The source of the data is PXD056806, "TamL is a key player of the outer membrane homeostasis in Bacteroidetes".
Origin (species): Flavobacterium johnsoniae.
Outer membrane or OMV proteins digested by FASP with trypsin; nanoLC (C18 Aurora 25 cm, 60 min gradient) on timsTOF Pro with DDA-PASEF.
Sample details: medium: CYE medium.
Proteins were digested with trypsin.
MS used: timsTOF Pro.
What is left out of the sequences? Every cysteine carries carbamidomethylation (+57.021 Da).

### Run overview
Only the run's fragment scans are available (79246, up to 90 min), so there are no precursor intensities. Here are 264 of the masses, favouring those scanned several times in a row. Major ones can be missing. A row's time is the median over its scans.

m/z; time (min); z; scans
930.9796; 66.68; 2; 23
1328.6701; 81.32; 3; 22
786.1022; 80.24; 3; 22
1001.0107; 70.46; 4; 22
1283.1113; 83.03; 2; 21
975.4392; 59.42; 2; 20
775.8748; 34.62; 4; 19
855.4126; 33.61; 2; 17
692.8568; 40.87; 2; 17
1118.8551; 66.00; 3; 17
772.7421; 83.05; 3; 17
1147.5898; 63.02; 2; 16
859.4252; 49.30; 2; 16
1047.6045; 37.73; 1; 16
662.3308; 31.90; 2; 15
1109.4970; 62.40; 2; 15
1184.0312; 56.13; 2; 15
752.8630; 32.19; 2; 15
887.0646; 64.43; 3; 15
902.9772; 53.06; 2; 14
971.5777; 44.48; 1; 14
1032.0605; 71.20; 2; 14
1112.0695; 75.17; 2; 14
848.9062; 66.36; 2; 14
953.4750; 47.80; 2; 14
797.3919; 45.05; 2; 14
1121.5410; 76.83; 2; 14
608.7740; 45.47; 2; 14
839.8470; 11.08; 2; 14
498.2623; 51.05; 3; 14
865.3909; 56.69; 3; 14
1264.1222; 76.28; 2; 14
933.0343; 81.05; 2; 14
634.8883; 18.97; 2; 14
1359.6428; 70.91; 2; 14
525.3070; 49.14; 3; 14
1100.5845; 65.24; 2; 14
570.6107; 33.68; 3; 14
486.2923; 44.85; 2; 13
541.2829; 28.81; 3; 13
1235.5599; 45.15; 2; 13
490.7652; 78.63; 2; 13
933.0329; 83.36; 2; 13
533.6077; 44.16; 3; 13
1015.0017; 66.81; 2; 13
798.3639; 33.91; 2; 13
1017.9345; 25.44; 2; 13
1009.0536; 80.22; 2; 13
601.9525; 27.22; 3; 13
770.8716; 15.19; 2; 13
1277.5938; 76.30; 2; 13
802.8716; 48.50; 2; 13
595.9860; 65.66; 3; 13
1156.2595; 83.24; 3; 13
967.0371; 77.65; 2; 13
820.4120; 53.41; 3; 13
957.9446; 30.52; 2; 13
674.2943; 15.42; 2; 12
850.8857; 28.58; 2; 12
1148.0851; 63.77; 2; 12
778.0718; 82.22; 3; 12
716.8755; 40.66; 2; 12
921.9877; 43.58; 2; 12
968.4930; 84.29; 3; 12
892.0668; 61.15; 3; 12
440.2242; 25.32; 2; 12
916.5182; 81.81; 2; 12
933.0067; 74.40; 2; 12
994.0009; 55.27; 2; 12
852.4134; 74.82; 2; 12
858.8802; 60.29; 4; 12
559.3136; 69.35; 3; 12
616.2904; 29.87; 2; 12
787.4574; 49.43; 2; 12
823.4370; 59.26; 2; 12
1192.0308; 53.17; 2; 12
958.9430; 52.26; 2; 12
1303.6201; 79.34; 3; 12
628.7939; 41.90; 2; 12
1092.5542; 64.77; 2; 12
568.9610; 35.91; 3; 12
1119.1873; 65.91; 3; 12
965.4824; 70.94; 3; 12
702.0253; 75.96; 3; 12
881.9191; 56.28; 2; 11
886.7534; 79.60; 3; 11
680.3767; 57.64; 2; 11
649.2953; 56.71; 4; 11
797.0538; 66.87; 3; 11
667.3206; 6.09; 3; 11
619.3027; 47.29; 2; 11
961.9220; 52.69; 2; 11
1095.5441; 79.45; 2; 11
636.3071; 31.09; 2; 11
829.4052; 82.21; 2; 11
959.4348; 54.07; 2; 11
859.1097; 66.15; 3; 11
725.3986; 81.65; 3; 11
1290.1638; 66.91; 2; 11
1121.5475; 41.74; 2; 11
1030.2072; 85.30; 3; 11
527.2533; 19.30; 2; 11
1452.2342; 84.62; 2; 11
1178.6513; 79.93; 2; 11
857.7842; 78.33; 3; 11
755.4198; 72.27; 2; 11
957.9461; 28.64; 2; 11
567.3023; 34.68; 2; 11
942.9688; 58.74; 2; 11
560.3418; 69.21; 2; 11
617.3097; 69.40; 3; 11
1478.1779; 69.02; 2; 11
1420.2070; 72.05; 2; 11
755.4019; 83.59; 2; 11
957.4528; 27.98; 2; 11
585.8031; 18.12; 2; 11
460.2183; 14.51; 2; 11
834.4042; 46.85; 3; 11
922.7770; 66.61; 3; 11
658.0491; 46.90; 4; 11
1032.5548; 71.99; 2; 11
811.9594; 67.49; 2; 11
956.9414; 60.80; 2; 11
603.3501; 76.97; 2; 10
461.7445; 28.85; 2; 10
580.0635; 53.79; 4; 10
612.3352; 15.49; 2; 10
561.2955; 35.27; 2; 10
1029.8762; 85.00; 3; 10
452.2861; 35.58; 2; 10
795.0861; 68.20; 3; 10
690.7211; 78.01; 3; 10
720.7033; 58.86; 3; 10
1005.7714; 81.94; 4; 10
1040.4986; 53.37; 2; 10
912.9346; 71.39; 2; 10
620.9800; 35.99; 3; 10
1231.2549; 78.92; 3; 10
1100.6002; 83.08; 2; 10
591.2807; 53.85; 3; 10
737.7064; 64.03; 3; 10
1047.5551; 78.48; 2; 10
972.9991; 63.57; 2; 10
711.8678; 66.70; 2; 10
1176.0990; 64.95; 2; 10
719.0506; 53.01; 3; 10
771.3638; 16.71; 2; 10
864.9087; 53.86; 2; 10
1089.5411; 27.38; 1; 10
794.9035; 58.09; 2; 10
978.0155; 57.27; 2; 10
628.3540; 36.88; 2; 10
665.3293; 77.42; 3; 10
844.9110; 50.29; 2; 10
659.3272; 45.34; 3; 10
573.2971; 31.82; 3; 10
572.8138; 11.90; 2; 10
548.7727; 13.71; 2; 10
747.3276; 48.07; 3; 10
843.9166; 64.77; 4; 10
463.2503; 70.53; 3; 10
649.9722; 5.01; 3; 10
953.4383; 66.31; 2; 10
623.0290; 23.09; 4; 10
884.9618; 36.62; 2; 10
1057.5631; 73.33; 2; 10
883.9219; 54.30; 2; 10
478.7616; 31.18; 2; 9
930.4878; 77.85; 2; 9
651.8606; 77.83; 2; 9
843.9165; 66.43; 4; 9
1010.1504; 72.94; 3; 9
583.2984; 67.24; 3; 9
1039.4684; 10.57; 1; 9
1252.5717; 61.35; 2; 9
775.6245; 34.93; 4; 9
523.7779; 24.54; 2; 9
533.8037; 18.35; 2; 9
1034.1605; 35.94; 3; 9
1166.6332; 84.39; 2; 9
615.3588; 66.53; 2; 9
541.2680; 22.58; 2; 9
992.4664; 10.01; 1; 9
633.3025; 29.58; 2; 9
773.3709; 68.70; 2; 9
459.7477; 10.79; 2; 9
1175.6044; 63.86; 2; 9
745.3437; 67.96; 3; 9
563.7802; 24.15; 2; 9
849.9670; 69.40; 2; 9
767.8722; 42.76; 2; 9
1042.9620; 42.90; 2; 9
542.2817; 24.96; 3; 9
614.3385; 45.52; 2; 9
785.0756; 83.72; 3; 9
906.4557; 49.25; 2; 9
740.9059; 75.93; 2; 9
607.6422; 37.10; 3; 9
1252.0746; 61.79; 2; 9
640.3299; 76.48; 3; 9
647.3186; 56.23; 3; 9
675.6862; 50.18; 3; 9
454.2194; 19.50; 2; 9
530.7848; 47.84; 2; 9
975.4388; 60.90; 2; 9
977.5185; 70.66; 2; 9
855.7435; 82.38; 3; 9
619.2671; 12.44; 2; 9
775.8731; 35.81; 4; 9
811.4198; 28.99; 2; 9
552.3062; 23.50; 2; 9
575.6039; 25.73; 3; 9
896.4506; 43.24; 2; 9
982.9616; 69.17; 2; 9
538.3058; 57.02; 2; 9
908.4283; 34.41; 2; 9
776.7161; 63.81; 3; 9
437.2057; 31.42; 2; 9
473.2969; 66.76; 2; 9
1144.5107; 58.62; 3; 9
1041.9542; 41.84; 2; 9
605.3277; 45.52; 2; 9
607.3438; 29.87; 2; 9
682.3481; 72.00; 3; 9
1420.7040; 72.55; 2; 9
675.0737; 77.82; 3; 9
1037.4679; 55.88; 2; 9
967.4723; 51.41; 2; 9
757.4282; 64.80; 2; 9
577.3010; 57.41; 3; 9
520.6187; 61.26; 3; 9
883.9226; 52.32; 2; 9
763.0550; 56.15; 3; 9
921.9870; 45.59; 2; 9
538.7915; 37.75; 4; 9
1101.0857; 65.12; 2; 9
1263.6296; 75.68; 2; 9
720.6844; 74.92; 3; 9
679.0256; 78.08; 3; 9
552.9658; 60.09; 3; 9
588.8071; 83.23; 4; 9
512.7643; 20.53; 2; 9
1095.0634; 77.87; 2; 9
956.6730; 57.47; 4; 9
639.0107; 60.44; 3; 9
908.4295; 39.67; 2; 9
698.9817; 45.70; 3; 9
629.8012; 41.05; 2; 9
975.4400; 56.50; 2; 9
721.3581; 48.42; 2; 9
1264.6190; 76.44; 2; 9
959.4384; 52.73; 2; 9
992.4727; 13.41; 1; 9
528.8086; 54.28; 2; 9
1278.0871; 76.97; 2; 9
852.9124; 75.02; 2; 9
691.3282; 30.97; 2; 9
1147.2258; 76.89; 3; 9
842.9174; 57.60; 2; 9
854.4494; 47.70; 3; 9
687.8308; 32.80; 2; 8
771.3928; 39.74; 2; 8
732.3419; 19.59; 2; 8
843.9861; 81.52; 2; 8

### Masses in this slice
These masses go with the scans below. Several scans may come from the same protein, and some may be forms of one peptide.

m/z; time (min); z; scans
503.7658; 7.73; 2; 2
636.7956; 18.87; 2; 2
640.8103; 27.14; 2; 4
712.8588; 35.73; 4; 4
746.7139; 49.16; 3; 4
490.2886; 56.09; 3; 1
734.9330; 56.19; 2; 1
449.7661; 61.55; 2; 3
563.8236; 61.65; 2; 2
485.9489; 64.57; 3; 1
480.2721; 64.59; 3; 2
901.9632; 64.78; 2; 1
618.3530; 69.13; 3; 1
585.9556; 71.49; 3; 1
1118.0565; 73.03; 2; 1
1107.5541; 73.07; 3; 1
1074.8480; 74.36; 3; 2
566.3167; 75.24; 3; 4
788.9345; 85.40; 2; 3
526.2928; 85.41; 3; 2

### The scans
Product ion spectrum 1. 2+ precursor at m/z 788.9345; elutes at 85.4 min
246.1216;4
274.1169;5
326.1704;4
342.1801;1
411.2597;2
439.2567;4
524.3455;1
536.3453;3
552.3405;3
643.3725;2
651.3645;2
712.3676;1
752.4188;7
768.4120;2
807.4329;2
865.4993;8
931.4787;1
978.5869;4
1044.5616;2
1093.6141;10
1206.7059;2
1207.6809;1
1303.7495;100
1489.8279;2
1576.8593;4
Peptide call: SWPLDLLTDYIIK (confidence 99%)
From: Regulator of cell morphogenesis and NO signaling (SAMN05444388_11232, A0A1M6ZMF3)
Annotated peaks: y11 (1303.7495), y9 (1093.6141), y7 (865.4993), y6 (752.4188), b2 (274.1169), a2 (246.1216), parent (1576.8593), y8 (978.5869), int(PLDL) (439.2567), int(PLD) (326.1704), y4 (536.3453), int(PLDLL) (552.3405), y12 (1489.8279), y5 (651.3645), y11-H2O^2+ (643.3725), y10 (1206.7059), b7-H2O (807.4329), b6 (712.3676)

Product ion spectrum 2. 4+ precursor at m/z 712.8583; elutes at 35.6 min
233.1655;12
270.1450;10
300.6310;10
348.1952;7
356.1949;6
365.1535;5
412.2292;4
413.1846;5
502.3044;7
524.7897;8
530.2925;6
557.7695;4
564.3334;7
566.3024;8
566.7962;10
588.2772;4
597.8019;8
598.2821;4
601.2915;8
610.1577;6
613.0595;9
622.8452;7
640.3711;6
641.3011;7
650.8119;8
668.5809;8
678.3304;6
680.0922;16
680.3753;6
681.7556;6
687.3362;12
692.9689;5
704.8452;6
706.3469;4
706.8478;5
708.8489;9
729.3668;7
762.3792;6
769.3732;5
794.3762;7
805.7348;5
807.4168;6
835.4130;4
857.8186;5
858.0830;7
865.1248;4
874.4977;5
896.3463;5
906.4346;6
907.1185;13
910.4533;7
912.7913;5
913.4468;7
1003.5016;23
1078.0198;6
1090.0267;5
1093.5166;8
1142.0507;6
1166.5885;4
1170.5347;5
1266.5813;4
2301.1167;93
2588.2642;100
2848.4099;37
Peptide call: LFSSIPKEENTEDNIKPEVHEHQK (confidence 90%)
From: Peptidyl-tRNA hydrolase (pth, A5FKV5)
Annotated peaks: y22 (2588.2642), y19 (2301.1167), parent (2848.4099), y8 (1003.5016), a2 (233.1655), y9^2+ (566.3024), y18-H2O^2+ (1093.5166), y10^2+ (622.8452), b14-NH3^2+ (794.3762), b3 (348.1952), y5 (678.3304), y7 (906.4346), b5-H2O (530.2925), y19-H2O^2+ (1142.0507), y3 (412.2292), int(PKEEN) (598.2821)

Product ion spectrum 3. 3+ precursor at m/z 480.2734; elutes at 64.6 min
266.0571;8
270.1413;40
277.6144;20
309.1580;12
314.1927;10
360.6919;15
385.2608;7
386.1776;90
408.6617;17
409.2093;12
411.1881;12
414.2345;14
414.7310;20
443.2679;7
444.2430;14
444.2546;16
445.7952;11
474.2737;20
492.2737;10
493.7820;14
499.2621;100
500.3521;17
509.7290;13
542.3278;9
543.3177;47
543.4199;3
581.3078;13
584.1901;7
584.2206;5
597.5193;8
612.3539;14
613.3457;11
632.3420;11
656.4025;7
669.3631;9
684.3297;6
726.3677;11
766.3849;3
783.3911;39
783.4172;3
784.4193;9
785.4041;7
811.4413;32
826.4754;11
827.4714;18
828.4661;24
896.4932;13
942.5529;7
Peptide call: RNDLIGNLVN(-17.03)TVK (confidence 70%) / none of these (confidence 30%)
From: LemA protein (SAMN05444388_113102, A0A1M6S338), if the peptide is right
Annotated peaks: b4 (499.2621), b3 (386.1776), y5 (543.3177), parent-H2O^3+ (474.2737), y8 (827.4714), y8^2+ (414.2345), y4 (444.2430), b5 (612.3539), b8 (896.4932), b6 (669.3631), y6 (656.4025), b7-NH3 (766.3849), b7 (783.4172)

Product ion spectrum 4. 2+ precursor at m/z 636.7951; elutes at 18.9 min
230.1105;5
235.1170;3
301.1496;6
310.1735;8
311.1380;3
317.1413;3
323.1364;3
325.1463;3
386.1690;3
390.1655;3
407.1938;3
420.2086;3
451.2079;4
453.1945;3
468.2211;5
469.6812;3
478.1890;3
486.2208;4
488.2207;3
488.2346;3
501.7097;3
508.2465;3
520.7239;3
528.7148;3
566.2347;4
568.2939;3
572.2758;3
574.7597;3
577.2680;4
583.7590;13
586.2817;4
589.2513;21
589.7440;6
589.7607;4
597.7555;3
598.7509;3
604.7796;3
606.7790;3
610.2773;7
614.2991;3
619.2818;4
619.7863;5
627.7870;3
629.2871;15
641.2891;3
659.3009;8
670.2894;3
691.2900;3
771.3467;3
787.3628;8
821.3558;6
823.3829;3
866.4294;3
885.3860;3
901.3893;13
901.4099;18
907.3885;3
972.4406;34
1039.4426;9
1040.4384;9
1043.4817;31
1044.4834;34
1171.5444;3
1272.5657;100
Peptide call: TQAANQSFDYK (confidence 99%)
From: Regulator of cell morphogenesis and NO signaling (SAMN05444388_11232, A0A1M6ZMF3)
Annotated peaks: y8 (972.4406), y9 13C (1044.4834), y9 (1043.4817), y7 (901.4099), y5 (659.3009), y6 (787.3628), y2 (310.1735), b3 (301.1496), b2 (230.1105), b5-H2O (468.2211), y7^2+ (451.2079), y10-H2O^2+ (577.2680), y10^2+ (586.2817), b6 (614.2991), y5-H2O (641.2891), y10 (1171.5444), y3-H2O (407.1938), parent-H2O^2+ (627.7870), y4 (572.2758)

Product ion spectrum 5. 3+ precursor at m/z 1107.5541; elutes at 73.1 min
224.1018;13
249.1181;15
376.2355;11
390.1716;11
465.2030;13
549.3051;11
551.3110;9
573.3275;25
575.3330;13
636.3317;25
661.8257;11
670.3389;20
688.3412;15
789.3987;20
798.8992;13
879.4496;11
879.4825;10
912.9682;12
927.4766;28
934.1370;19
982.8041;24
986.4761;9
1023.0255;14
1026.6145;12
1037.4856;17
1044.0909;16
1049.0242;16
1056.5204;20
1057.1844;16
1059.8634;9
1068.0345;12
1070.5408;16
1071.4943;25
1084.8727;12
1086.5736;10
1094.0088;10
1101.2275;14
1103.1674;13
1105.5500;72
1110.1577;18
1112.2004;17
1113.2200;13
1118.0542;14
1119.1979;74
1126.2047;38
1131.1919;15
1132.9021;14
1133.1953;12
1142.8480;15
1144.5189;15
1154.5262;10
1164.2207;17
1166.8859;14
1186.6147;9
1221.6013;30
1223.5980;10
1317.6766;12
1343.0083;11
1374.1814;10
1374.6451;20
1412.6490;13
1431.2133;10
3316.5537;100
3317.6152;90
Peptide call: ATSVTIDPSNVTPEQLAQFNQAQSGVSSSLSR with an M+1 precursor (confidence 50%) / none of these (confidence 50%)
From: LemA protein (SAMN05444388_113102, A0A1M6S338), if the peptide is right
Annotated peaks: b6 (573.3275), y6 (636.3317), y15-H2O^2+ (789.3987), b7-H2O (670.3389), b7 (688.3412), y21^2+ (1118.0542), parent-H2O^3+ (1101.2275), y9 (879.4496), y5 (549.3051), y26^2+ (1374.1814), b12 (1186.6147), b10 (986.4761)

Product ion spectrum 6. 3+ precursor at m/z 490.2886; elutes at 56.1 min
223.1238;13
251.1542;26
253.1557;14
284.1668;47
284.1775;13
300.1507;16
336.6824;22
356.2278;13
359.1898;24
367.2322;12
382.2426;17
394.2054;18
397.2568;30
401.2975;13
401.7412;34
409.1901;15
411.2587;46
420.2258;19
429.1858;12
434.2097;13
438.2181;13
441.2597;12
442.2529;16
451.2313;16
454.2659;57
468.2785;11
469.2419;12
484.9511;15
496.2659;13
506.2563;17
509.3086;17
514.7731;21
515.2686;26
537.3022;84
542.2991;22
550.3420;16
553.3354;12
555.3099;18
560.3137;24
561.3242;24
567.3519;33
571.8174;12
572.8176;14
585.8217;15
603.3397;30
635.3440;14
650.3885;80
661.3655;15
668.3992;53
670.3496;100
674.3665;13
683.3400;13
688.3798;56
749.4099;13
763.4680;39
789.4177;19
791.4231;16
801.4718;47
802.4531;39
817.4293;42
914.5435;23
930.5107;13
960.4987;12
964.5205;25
Peptide call: EKTPVLLQYLHK (confidence 99%)
From: Regulator of cell morphogenesis and NO signaling (SAMN05444388_11232, A0A1M6ZMF3)
Annotated peaks: b5-H2O (537.3022), b6-H2O (650.3885), y5 (688.3798), b6 (668.3992), y2 (284.1668), y6 (801.4718), int(TPVL) (411.2587), b7-H2O (763.4680), y3 (397.2568), y4 (560.3137), b3 (359.1898), y7 (914.5435), b5 (555.3099), b7-H2O^2+ (382.2426)

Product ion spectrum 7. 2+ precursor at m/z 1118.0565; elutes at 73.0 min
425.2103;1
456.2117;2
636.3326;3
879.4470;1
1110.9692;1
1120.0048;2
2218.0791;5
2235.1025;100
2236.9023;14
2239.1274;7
Peptide call: TPEQLAQFNQAQSGVSSSLSR (confidence 60%) / none of these (confidence 40%)
From: LemA protein (SAMN05444388_113102, A0A1M6S338), if the peptide is right
Annotated peaks: parent (2235.1025), y6 (636.3326), b4 (456.2117), y9 (879.4470)

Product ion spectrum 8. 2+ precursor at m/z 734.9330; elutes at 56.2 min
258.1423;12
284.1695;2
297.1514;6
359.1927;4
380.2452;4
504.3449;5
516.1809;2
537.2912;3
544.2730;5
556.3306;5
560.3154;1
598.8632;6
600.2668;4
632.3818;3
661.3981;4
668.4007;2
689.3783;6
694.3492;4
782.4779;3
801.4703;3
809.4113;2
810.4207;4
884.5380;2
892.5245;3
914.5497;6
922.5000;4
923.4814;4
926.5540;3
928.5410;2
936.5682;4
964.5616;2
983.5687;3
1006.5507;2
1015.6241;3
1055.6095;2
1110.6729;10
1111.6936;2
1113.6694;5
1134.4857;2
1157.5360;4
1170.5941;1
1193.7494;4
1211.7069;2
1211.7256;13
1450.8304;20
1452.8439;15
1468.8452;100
Same neutral mass as scan 6, at another charge and at about the same time. Recurring here: scan 6's b3, b6, y2, y4, y6 and y7.
Peptide call: EKTPVLLQYLHK (confidence 99%)
From: Regulator of cell morphogenesis and NO signaling (SAMN05444388_11232, A0A1M6ZMF3)
Annotated peaks: parent (1468.8452), b2 (258.1423), y9 (1110.6729), y7 (914.5497), y11-H2O^2+ (661.3981), b3 (359.1927), y6 (801.4703), b8-NH3 (892.5245), b6 (668.4007), y2 (284.1695), y10 (1211.7069), y4 (560.3154)

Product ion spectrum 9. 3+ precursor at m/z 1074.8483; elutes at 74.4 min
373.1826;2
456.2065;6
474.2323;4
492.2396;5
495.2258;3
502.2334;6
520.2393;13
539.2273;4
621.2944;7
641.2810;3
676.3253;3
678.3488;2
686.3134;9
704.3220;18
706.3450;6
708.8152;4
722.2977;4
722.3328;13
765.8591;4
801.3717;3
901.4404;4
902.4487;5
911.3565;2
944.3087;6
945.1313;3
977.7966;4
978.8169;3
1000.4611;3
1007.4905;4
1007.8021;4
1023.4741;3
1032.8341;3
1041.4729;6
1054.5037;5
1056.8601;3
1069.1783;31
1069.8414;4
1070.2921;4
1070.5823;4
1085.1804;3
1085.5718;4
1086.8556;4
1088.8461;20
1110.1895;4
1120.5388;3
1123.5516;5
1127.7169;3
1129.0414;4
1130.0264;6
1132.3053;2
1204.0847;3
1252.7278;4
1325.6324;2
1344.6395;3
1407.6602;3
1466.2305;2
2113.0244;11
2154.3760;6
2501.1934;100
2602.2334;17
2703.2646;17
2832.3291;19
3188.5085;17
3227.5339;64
Peptide call: GFSVETTPFGSIENQVIMMKEEHAAEGQR (confidence 90%)
From: Regulator of cell morphogenesis and NO signaling (SAMN05444388_11232, A0A1M6ZMF3)
Annotated peaks: y22 (2501.1934), parent-NH3^3+ (1069.1783), y25 (2832.3291), b7-H2O (704.3220), y23 (2602.2334), y24 (2703.2646), b5 (520.2393), b7 (722.3328), y18 (2113.0244), b6 (621.2944), b5-H2O (502.2334), y26^3+ (977.7966), y12^2+ (708.8152), y20^2+ (1129.0414), y20-NH3^2+ (1120.5388), b10 (1023.4741), y25-H2O^2+ (1407.6602), b8-H2O (801.3717), y17^2+ (1000.4611), y26^2+ (1466.2305), b4-H2O (373.1826)

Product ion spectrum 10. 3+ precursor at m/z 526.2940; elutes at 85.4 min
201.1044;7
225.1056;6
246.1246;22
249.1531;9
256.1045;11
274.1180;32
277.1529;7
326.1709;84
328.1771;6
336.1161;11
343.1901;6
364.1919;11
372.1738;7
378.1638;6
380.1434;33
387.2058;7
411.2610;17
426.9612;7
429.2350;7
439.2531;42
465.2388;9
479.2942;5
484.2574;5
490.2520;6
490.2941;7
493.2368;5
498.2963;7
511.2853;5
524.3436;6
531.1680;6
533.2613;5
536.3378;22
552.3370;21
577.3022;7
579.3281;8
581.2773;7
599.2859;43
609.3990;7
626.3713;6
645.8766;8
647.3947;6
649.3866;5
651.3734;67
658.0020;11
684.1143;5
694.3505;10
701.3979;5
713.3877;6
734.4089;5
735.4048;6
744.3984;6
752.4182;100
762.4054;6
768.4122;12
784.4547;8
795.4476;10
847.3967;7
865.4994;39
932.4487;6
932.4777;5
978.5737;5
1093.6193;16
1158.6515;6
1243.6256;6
The same neutral mass as scan 1, in a different charge state and at about the same time. Recurring here: that scan's b2, y4, y5, y6, y7, y8 and y9.
Peptide call: SWPLDLLTDYIIK (confidence 99%)
From: Regulator of cell morphogenesis and NO signaling (SAMN05444388_11232, A0A1M6ZMF3)
Annotated peaks: y6 (752.4182), int(PLD) (326.1709), y5 (651.3734), b5 (599.2859), int(PLDL) (439.2531), y7 (865.4994), int(TDY) (380.1434), b2 (274.1180), y4 (536.3378), a2 (246.1246), int(PLDLL) (552.3370), y9 (1093.6193), b2-H2O (256.1045), b6-H2O (694.3505), int(YI) (277.1529), b5-H2O (581.2773), y6-NH3 (735.4048), b4 (484.2574), y6-H2O (734.4089), y8 (978.5737)

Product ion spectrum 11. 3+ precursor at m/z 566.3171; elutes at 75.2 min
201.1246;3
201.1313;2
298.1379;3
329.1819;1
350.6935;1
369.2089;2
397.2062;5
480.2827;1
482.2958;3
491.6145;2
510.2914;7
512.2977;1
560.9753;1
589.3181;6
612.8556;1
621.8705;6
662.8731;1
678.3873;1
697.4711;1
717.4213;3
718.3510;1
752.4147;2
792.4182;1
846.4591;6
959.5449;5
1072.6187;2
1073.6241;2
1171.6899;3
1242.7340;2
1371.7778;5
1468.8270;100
Peptide call: DIPEAVLIEKLEEAK (confidence 99%)
From: Regulator of cell morphogenesis and NO signaling (SAMN05444388_11232, A0A1M6ZMF3)
Annotated peaks: y13 (1468.8270), int(PEAVL) (510.2914), y11^2+ (621.8705), y5 (589.3181), y7 (846.4591), y12 (1371.7778), y8 (959.5449), int(PEAV) (397.2062), a2 (201.1246), y6 (717.4213), y10 (1171.6899), int(PEA) (298.1379), y9 13C (1073.6241), y9 (1072.6187), y11 (1242.7340), y6-NH3^2+ (350.6935), y3-H2O (329.1819)

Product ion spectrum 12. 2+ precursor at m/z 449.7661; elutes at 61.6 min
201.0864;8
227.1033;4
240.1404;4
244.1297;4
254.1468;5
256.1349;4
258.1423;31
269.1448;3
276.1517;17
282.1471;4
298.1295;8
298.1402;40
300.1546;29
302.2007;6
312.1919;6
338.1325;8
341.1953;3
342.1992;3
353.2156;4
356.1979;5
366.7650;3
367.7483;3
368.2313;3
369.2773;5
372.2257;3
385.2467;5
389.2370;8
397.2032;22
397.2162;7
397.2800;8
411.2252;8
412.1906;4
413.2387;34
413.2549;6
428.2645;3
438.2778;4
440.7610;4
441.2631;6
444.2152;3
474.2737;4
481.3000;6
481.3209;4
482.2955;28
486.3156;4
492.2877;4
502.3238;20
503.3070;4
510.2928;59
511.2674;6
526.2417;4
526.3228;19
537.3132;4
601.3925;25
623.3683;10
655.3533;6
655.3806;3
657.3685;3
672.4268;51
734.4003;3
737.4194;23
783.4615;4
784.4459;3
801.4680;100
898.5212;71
Peptide call: PEAVLIEK (confidence 99%)
From: Regulator of cell morphogenesis and NO signaling (SAMN05444388_11232, A0A1M6ZMF3)
Annotated peaks: y7 (801.4680), parent (898.5212), b5 (510.2928), y6 (672.4268), b3 (298.1402), int(EAVL) (413.2387), y2-H2O (258.1423), int(EAV) (300.1546), a5 (482.2955), y5 (601.3925), b4 (397.2032), y4 (502.3238), y2 (276.1517), b6 (623.3683), int(AVLI) (397.2800), y3 (389.2370), int(EA) (201.0864), b2 (227.1033), parent-H2O^2+ (440.7610), y7-H2O (783.4615), b5-H2O (492.2877), b7-H2O (734.4003), y7-NH3 (784.4459)

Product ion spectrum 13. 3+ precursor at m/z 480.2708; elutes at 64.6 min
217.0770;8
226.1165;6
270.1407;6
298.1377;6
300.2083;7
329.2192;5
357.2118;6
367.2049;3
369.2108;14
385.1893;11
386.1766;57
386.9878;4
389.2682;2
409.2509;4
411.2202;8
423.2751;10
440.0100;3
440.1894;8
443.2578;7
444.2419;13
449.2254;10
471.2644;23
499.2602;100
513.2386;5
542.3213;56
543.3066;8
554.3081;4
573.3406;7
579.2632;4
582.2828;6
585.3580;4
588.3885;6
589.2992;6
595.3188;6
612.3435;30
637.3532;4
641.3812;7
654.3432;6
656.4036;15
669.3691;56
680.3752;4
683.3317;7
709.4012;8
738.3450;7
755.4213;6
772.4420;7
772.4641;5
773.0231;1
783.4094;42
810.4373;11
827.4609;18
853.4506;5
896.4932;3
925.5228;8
Peptide call: RNDLIGNLVN(-17.03)TVK (confidence 70%) / none of these (confidence 30%)
From: LemA protein (SAMN05444388_113102, A0A1M6S338), if the peptide is right
Annotated peaks: b4 (499.2602), b3 (386.1766), b6 (669.3691), b7 (783.4094), b5 (612.3435), a4 (471.2644), y8 (827.4609), y4 (444.2419), y8-NH3 (810.4373), int(LVN(-17.03)T) (411.2202), y5 (543.3066), b5-NH3 (595.3188), int(VN(-17.03)T) (298.1377), y3-H2O (329.2192), b8 (896.4932)

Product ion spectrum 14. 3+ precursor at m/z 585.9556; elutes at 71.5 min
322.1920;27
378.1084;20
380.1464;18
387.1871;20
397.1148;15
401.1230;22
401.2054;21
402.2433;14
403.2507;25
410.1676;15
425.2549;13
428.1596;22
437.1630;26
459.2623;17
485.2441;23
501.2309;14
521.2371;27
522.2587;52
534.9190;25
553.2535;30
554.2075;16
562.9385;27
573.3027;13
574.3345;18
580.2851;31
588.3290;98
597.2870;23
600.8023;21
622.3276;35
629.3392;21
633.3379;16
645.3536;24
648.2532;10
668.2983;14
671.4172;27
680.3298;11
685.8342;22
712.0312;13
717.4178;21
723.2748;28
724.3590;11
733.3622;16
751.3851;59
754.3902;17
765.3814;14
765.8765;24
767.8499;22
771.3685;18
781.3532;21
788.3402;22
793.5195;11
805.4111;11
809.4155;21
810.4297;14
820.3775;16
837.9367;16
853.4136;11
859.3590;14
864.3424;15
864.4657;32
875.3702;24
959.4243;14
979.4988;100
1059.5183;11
Peptide call: NLGTDYIDLYYLHR (confidence 90%)
From: Predicted oxidoreductase (SAMN05444388_10565, A0A1M5NMP8)
Annotated peaks: y7 (979.4988), y4 (588.3290), y5 (751.3851), y6 (864.4657), parent-NH3^3+ (580.2851), int(GTDY) (437.1630), b8-NH3 (875.3702), y10^2+ (685.8342), int(LGTD) (387.1871), int(TDY) (380.1464), b5 (501.2309), y3 (425.2549)

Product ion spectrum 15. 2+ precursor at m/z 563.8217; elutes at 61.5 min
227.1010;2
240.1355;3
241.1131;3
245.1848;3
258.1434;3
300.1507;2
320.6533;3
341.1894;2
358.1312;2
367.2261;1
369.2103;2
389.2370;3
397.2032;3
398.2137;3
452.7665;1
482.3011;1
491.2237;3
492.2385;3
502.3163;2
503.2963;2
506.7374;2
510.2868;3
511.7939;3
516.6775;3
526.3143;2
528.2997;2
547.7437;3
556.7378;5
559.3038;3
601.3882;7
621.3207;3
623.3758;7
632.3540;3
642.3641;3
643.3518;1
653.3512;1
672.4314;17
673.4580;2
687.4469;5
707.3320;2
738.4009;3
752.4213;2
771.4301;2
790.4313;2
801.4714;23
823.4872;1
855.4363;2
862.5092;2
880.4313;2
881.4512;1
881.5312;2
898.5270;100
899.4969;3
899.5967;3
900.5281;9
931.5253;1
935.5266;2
Against scan 12, the neutral mass is about 228.11 Da heavier. Shared peaks include that scan's y3, y4, y5, y6 and y7. Shifted by that mass: scan 12's b5 to 738.4009 (b7 here).
Peptide call: DIPEAVLIEK (confidence 99%)
From: Regulator of cell morphogenesis and NO signaling (SAMN05444388_11232, A0A1M6ZMF3)
Annotated peaks: y8 (898.5270), y7 (801.4714), y6 (672.4314), int(PEAVLI) (623.3758), y5 (601.3882), y3 (389.2370), y2-H2O (258.1434), int(PEAVL) (510.2868), b7 (738.4009), y4 (502.3163), int(PE) (227.1010)

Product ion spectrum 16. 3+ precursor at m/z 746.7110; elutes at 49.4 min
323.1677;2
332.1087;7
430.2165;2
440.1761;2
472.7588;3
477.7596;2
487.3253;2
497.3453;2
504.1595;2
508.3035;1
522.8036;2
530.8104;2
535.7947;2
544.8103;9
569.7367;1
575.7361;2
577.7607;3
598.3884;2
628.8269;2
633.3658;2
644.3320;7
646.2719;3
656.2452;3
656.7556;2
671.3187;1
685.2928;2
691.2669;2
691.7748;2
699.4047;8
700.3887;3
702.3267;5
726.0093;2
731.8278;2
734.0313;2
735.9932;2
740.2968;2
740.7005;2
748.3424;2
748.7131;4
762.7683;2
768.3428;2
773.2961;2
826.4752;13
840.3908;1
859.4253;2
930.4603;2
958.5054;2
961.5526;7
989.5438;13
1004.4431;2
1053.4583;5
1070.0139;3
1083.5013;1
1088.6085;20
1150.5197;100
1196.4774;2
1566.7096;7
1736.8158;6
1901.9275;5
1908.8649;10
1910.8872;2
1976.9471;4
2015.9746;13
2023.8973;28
Peptide call: KIAALTNNYVPPAEACNTYK (confidence 90%)
From: Regulator of cell morphogenesis and NO signaling (SAMN05444388_11232, A0A1M6ZMF3)
Annotated peaks: y10 (1150.5197), b10 (1088.6085), b8 (826.4752), b9 (989.5438), y17-NH3 (1908.8649), b10^2+ (544.8103), y9 (1053.4583), b5 (497.3453), parent-H2O^3+ (740.7005), b10-H2O^2+ (535.7947), y5 (685.2928), b6 (598.3884)
Likely also present: DTDGDGIYDKDDACPDVAGLK, charge 3, m/z 747.33; its peaks: b3 (332.1087), y5 (487.3253), b5 (504.1595), y7 (699.4047), y14 (1566.7096), y16 (1736.8158), y19 (2023.8973)

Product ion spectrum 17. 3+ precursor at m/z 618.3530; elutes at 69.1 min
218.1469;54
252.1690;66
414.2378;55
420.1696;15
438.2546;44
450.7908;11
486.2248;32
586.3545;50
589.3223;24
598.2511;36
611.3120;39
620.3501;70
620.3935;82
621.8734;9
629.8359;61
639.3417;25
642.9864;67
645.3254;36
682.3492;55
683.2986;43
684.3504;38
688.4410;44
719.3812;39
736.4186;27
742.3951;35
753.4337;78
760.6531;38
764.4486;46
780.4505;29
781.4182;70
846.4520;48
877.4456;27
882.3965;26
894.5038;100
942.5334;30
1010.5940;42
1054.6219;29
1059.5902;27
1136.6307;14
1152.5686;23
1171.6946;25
Compared with scan 11, the neutral mass is about 156.11 Da heavier. Shared peaks include scan 11's y5, y7, y10 and y11^2+.
Peptide call: RDIPEAVLIEKLEEAK (confidence 99%)
From: Regulator of cell morphogenesis and NO signaling (SAMN05444388_11232, A0A1M6ZMF3)
Annotated peaks: b8 (894.5038), b7 (781.4182), b6 (682.3492), y2 (218.1469), y10^2+ (586.3545), y7 (846.4520), b5 (611.3120), y9-H2O (1054.6219), y10 (1171.6946), y5 (589.3223), b10 (1136.6307), y11^2+ (621.8734)

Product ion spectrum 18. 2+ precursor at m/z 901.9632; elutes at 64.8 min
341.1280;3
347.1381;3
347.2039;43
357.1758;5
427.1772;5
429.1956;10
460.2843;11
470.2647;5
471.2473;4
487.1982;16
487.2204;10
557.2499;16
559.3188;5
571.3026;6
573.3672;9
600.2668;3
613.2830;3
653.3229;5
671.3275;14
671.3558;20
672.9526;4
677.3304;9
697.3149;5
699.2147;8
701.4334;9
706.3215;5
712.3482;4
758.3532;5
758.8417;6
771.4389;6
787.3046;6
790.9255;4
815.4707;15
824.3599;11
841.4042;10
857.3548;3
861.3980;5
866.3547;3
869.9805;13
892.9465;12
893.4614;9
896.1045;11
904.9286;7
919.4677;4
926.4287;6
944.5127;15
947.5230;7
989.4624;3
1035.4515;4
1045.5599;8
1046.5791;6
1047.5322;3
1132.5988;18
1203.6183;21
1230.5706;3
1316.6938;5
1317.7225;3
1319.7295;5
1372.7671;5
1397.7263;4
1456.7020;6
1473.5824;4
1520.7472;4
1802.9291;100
Peptide call: LQ(+0.98)DELASTENQILTAR (confidence 85%) / none of these (confidence 15%)
From: LemA protein (SAMN05444388_113102, A0A1M6S338)
Annotated peaks: y3 (347.2039), y11 (1203.6183), y10 (1132.5988), b4 (487.1982), y7 (815.4707), y8 (944.5127), b6 (671.3275), parent-H2O^2+ (892.9465), y4 (460.2843), int(DELA) (429.1956), b8-H2O (841.4042), y5 (573.3672), y6 (701.4334), parent-NH3^2+ (893.4614), y9 (1045.5599), b13 (1456.7020), y12 (1316.6938), b7 (758.3532), b6-H2O (653.3229), b3-NH3 (341.1280), b11 (1230.5706)

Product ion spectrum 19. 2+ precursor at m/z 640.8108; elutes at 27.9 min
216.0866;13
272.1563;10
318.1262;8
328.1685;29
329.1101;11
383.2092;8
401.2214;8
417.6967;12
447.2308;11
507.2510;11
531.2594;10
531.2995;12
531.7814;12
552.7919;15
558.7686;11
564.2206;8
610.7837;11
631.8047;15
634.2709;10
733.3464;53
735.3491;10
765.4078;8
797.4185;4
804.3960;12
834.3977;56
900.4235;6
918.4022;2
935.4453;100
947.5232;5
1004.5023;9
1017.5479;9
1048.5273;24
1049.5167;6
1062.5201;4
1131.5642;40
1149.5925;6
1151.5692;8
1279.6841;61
Peptide call: MTLTTSDEQVR (confidence 99%)
From: Cytochrome c oxidase subunit 3 (SAMN05444388_101255, A0A1M5G4Y6)
Annotated peaks: y8 (935.4453), y7 (834.3977), y6 (733.3464), y10-H2O (1131.5642), b3-H2O (328.1685), y9 (1048.5273), parent-H2O^2+ (631.8047), y7^2+ (417.6967), b4 (447.2308), y10 (1149.5925), y8-NH3 (918.4022)

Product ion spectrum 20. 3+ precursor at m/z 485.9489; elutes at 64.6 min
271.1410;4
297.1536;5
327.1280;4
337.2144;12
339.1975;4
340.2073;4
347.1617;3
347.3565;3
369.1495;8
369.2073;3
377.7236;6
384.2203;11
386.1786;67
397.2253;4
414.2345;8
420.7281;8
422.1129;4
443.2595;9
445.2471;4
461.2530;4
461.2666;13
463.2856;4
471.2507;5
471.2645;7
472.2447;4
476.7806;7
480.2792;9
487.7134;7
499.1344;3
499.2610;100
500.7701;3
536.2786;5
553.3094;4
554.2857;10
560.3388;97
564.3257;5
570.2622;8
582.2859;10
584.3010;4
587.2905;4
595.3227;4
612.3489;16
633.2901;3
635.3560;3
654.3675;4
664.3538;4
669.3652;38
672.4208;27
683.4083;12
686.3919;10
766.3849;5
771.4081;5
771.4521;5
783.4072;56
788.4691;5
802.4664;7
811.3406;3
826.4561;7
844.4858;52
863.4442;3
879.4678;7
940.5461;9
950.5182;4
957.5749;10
Peptide call: RNDLIGNLVNTVK (confidence 99%)
From: LemA protein (SAMN05444388_113102, A0A1M6S338)
Annotated peaks: b4 (499.2610), y5 (560.3388), b3 (386.1786), b7 (783.4072), y8 (844.4858), b6 (669.3652), b5 (612.3489), y4 (461.2666), y6^2+ (337.2144), int(GNLV) (384.2203), y9 (957.5749), y9-NH3 (940.5461), y4-H2O (443.2595), y8-NH3^2+ (414.2345), b3-NH3 (369.1495), a4 (471.2645), b8-NH3 (879.4678), b7-NH3 (766.3849), b5-NH3 (595.3227)

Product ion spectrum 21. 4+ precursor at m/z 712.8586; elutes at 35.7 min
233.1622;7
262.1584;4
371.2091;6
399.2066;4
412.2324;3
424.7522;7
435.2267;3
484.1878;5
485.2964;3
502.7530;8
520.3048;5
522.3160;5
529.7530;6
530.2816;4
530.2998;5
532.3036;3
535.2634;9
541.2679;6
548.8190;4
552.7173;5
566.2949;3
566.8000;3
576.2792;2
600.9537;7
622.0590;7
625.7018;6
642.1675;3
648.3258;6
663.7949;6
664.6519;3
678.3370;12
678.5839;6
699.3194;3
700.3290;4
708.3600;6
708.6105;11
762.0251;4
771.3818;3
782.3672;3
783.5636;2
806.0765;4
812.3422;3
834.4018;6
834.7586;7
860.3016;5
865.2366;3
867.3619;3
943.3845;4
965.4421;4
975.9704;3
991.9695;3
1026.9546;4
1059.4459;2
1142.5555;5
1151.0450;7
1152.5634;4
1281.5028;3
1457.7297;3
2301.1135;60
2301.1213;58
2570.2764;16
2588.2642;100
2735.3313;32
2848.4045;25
Same precursor as scan 2 and at about the same time. The peaks in common include scan 2's y3, y5, y9^2+, y19 and y22.
Peptide call: LFSSIPKEENTEDNIKPEVHEHQK (confidence 90%)
From: Peptidyl-tRNA hydrolase (pth, A5FKV5)
Annotated peaks: y22 (2588.2642), y19 (2301.1135), y23 (2735.3313), parent (2848.4045), y22-H2O (2570.2764), y5 (678.3370), parent-NH3^4+ (708.6105), a2 (233.1622), y19^2+ (1151.0450), b17^3+ (648.3258), parent-H2O^4+ (708.3600), y4 (541.2679), y21^3+ (834.4018), b5-H2O (530.2998), y19-NH3^2+ (1142.5555), y16-NH3^2+ (965.4421), b4 (435.2267), y9^2+ 13C (566.8000), y9^2+ (566.2949), y3 (412.2324)

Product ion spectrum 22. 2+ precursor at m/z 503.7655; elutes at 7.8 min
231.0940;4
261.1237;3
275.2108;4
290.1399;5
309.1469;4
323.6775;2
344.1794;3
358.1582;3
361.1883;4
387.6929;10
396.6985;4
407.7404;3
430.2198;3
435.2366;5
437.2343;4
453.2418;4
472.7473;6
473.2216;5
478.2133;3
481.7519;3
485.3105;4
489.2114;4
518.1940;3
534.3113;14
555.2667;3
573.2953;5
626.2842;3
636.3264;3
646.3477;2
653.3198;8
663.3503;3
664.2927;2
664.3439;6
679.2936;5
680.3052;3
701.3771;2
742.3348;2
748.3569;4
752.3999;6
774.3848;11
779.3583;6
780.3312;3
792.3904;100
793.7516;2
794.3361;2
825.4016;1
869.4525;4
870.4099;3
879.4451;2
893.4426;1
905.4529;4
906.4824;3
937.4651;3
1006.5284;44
Peptide call: TIEEVCKK (confidence 99%)
From: Regulator of cell morphogenesis and NO signaling (SAMN05444388_11232, A0A1M6ZMF3)
Annotated peaks: y6 (792.3904), parent (1006.5284), y4 (534.3113), y6-H2O (774.3848), y6-H2O^2+ (387.6929), y3 (435.2366), b4 (473.2216), y6^2+ (396.6985), y2 (275.2108), y7^2+ (453.2418), int(EEVC) (518.1940), b3 (344.1794), int(EEV) (358.1582), y5 (663.3503)

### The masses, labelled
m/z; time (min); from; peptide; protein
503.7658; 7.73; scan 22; TIEEVCKK; Regulator of cell morphogenesis and NO signaling (A0A1M6ZMF3)
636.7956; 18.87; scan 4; TQAANQSFDYK; Regulator of cell morphogenesis and NO signaling (A0A1M6ZMF3)
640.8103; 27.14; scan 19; MTLTTSDEQVR; Cytochrome c oxidase subunit 3 (A0A1M5G4Y6)
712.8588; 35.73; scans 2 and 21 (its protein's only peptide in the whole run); LFSSIPKEENTEDNIKPEVHEHQK; pth (rests on one peptide)
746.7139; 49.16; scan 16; KIAALTNNYVPPAEACNTYK; Regulator of cell morphogenesis and NO signaling (A0A1M6ZMF3)
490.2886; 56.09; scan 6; EKTPVLLQYLHK; Regulator of cell morphogenesis and NO signaling (A0A1M6ZMF3)
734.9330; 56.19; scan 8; EKTPVLLQYLHK; Regulator of cell morphogenesis and NO signaling (A0A1M6ZMF3)
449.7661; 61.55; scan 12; PEAVLIEK; Regulator of cell morphogenesis and NO signaling (A0A1M6ZMF3)
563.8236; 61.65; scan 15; DIPEAVLIEK; Regulator of cell morphogenesis and NO signaling (A0A1M6ZMF3)
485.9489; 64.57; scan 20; RNDLIGNLVNTVK; LemA protein (A0A1M6S338)
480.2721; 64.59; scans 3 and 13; RNDLIGNLVN(-17.03)TVK (uncertain); LemA protein (A0A1M6S338), if the peptide is right
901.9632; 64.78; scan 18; LQ(+0.98)DELASTENQILTAR; LemA protein (A0A1M6S338)
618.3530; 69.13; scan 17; RDIPEAVLIEKLEEAK; Regulator of cell morphogenesis and NO signaling (A0A1M6ZMF3)
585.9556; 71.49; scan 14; NLGTDYIDLYYLHR; Predicted oxidoreductase (A0A1M5NMP8)
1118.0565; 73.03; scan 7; TPEQLAQFNQAQSGVSSSLSR (uncertain); LemA protein (A0A1M6S338), if the peptide is right
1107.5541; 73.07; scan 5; ATSVTIDPSNVTPEQLAQFNQAQSGVSSSLSR with an M+1 precursor (uncertain); LemA protein (A0A1M6S338), if the peptide is right
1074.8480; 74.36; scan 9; GFSVETTPFGSIENQVIMMKEEHAAEGQR; Regulator of cell morphogenesis and NO signaling (A0A1M6ZMF3)
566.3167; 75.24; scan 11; DIPEAVLIEKLEEAK; Regulator of cell morphogenesis and NO signaling (A0A1M6ZMF3)
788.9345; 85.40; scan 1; SWPLDLLTDYIIK; Regulator of cell morphogenesis and NO signaling (A0A1M6ZMF3)
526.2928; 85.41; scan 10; SWPLDLLTDYIIK; Regulator of cell morphogenesis and NO signaling (A0A1M6ZMF3)

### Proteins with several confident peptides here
- Scans 1, 4, 6, 8, 9, 10, 11, 12, 15, 16, 17 and 22: 10 peptides of Regulator of cell morphogenesis and NO signaling (SAMN05444388_11232, A0A1M6ZMF3). These scans cover residues 37-84, 92-103, 154-182 and 185-204 of its 243 residues.
- Scans 18 and 20: 2 peptides of LemA protein (SAMN05444388_113102, A0A1M6S338). These scans cover residues 50-62 and 133-148 of its 194 residues. Scans 3, 5, 7 and 13 may belong here too.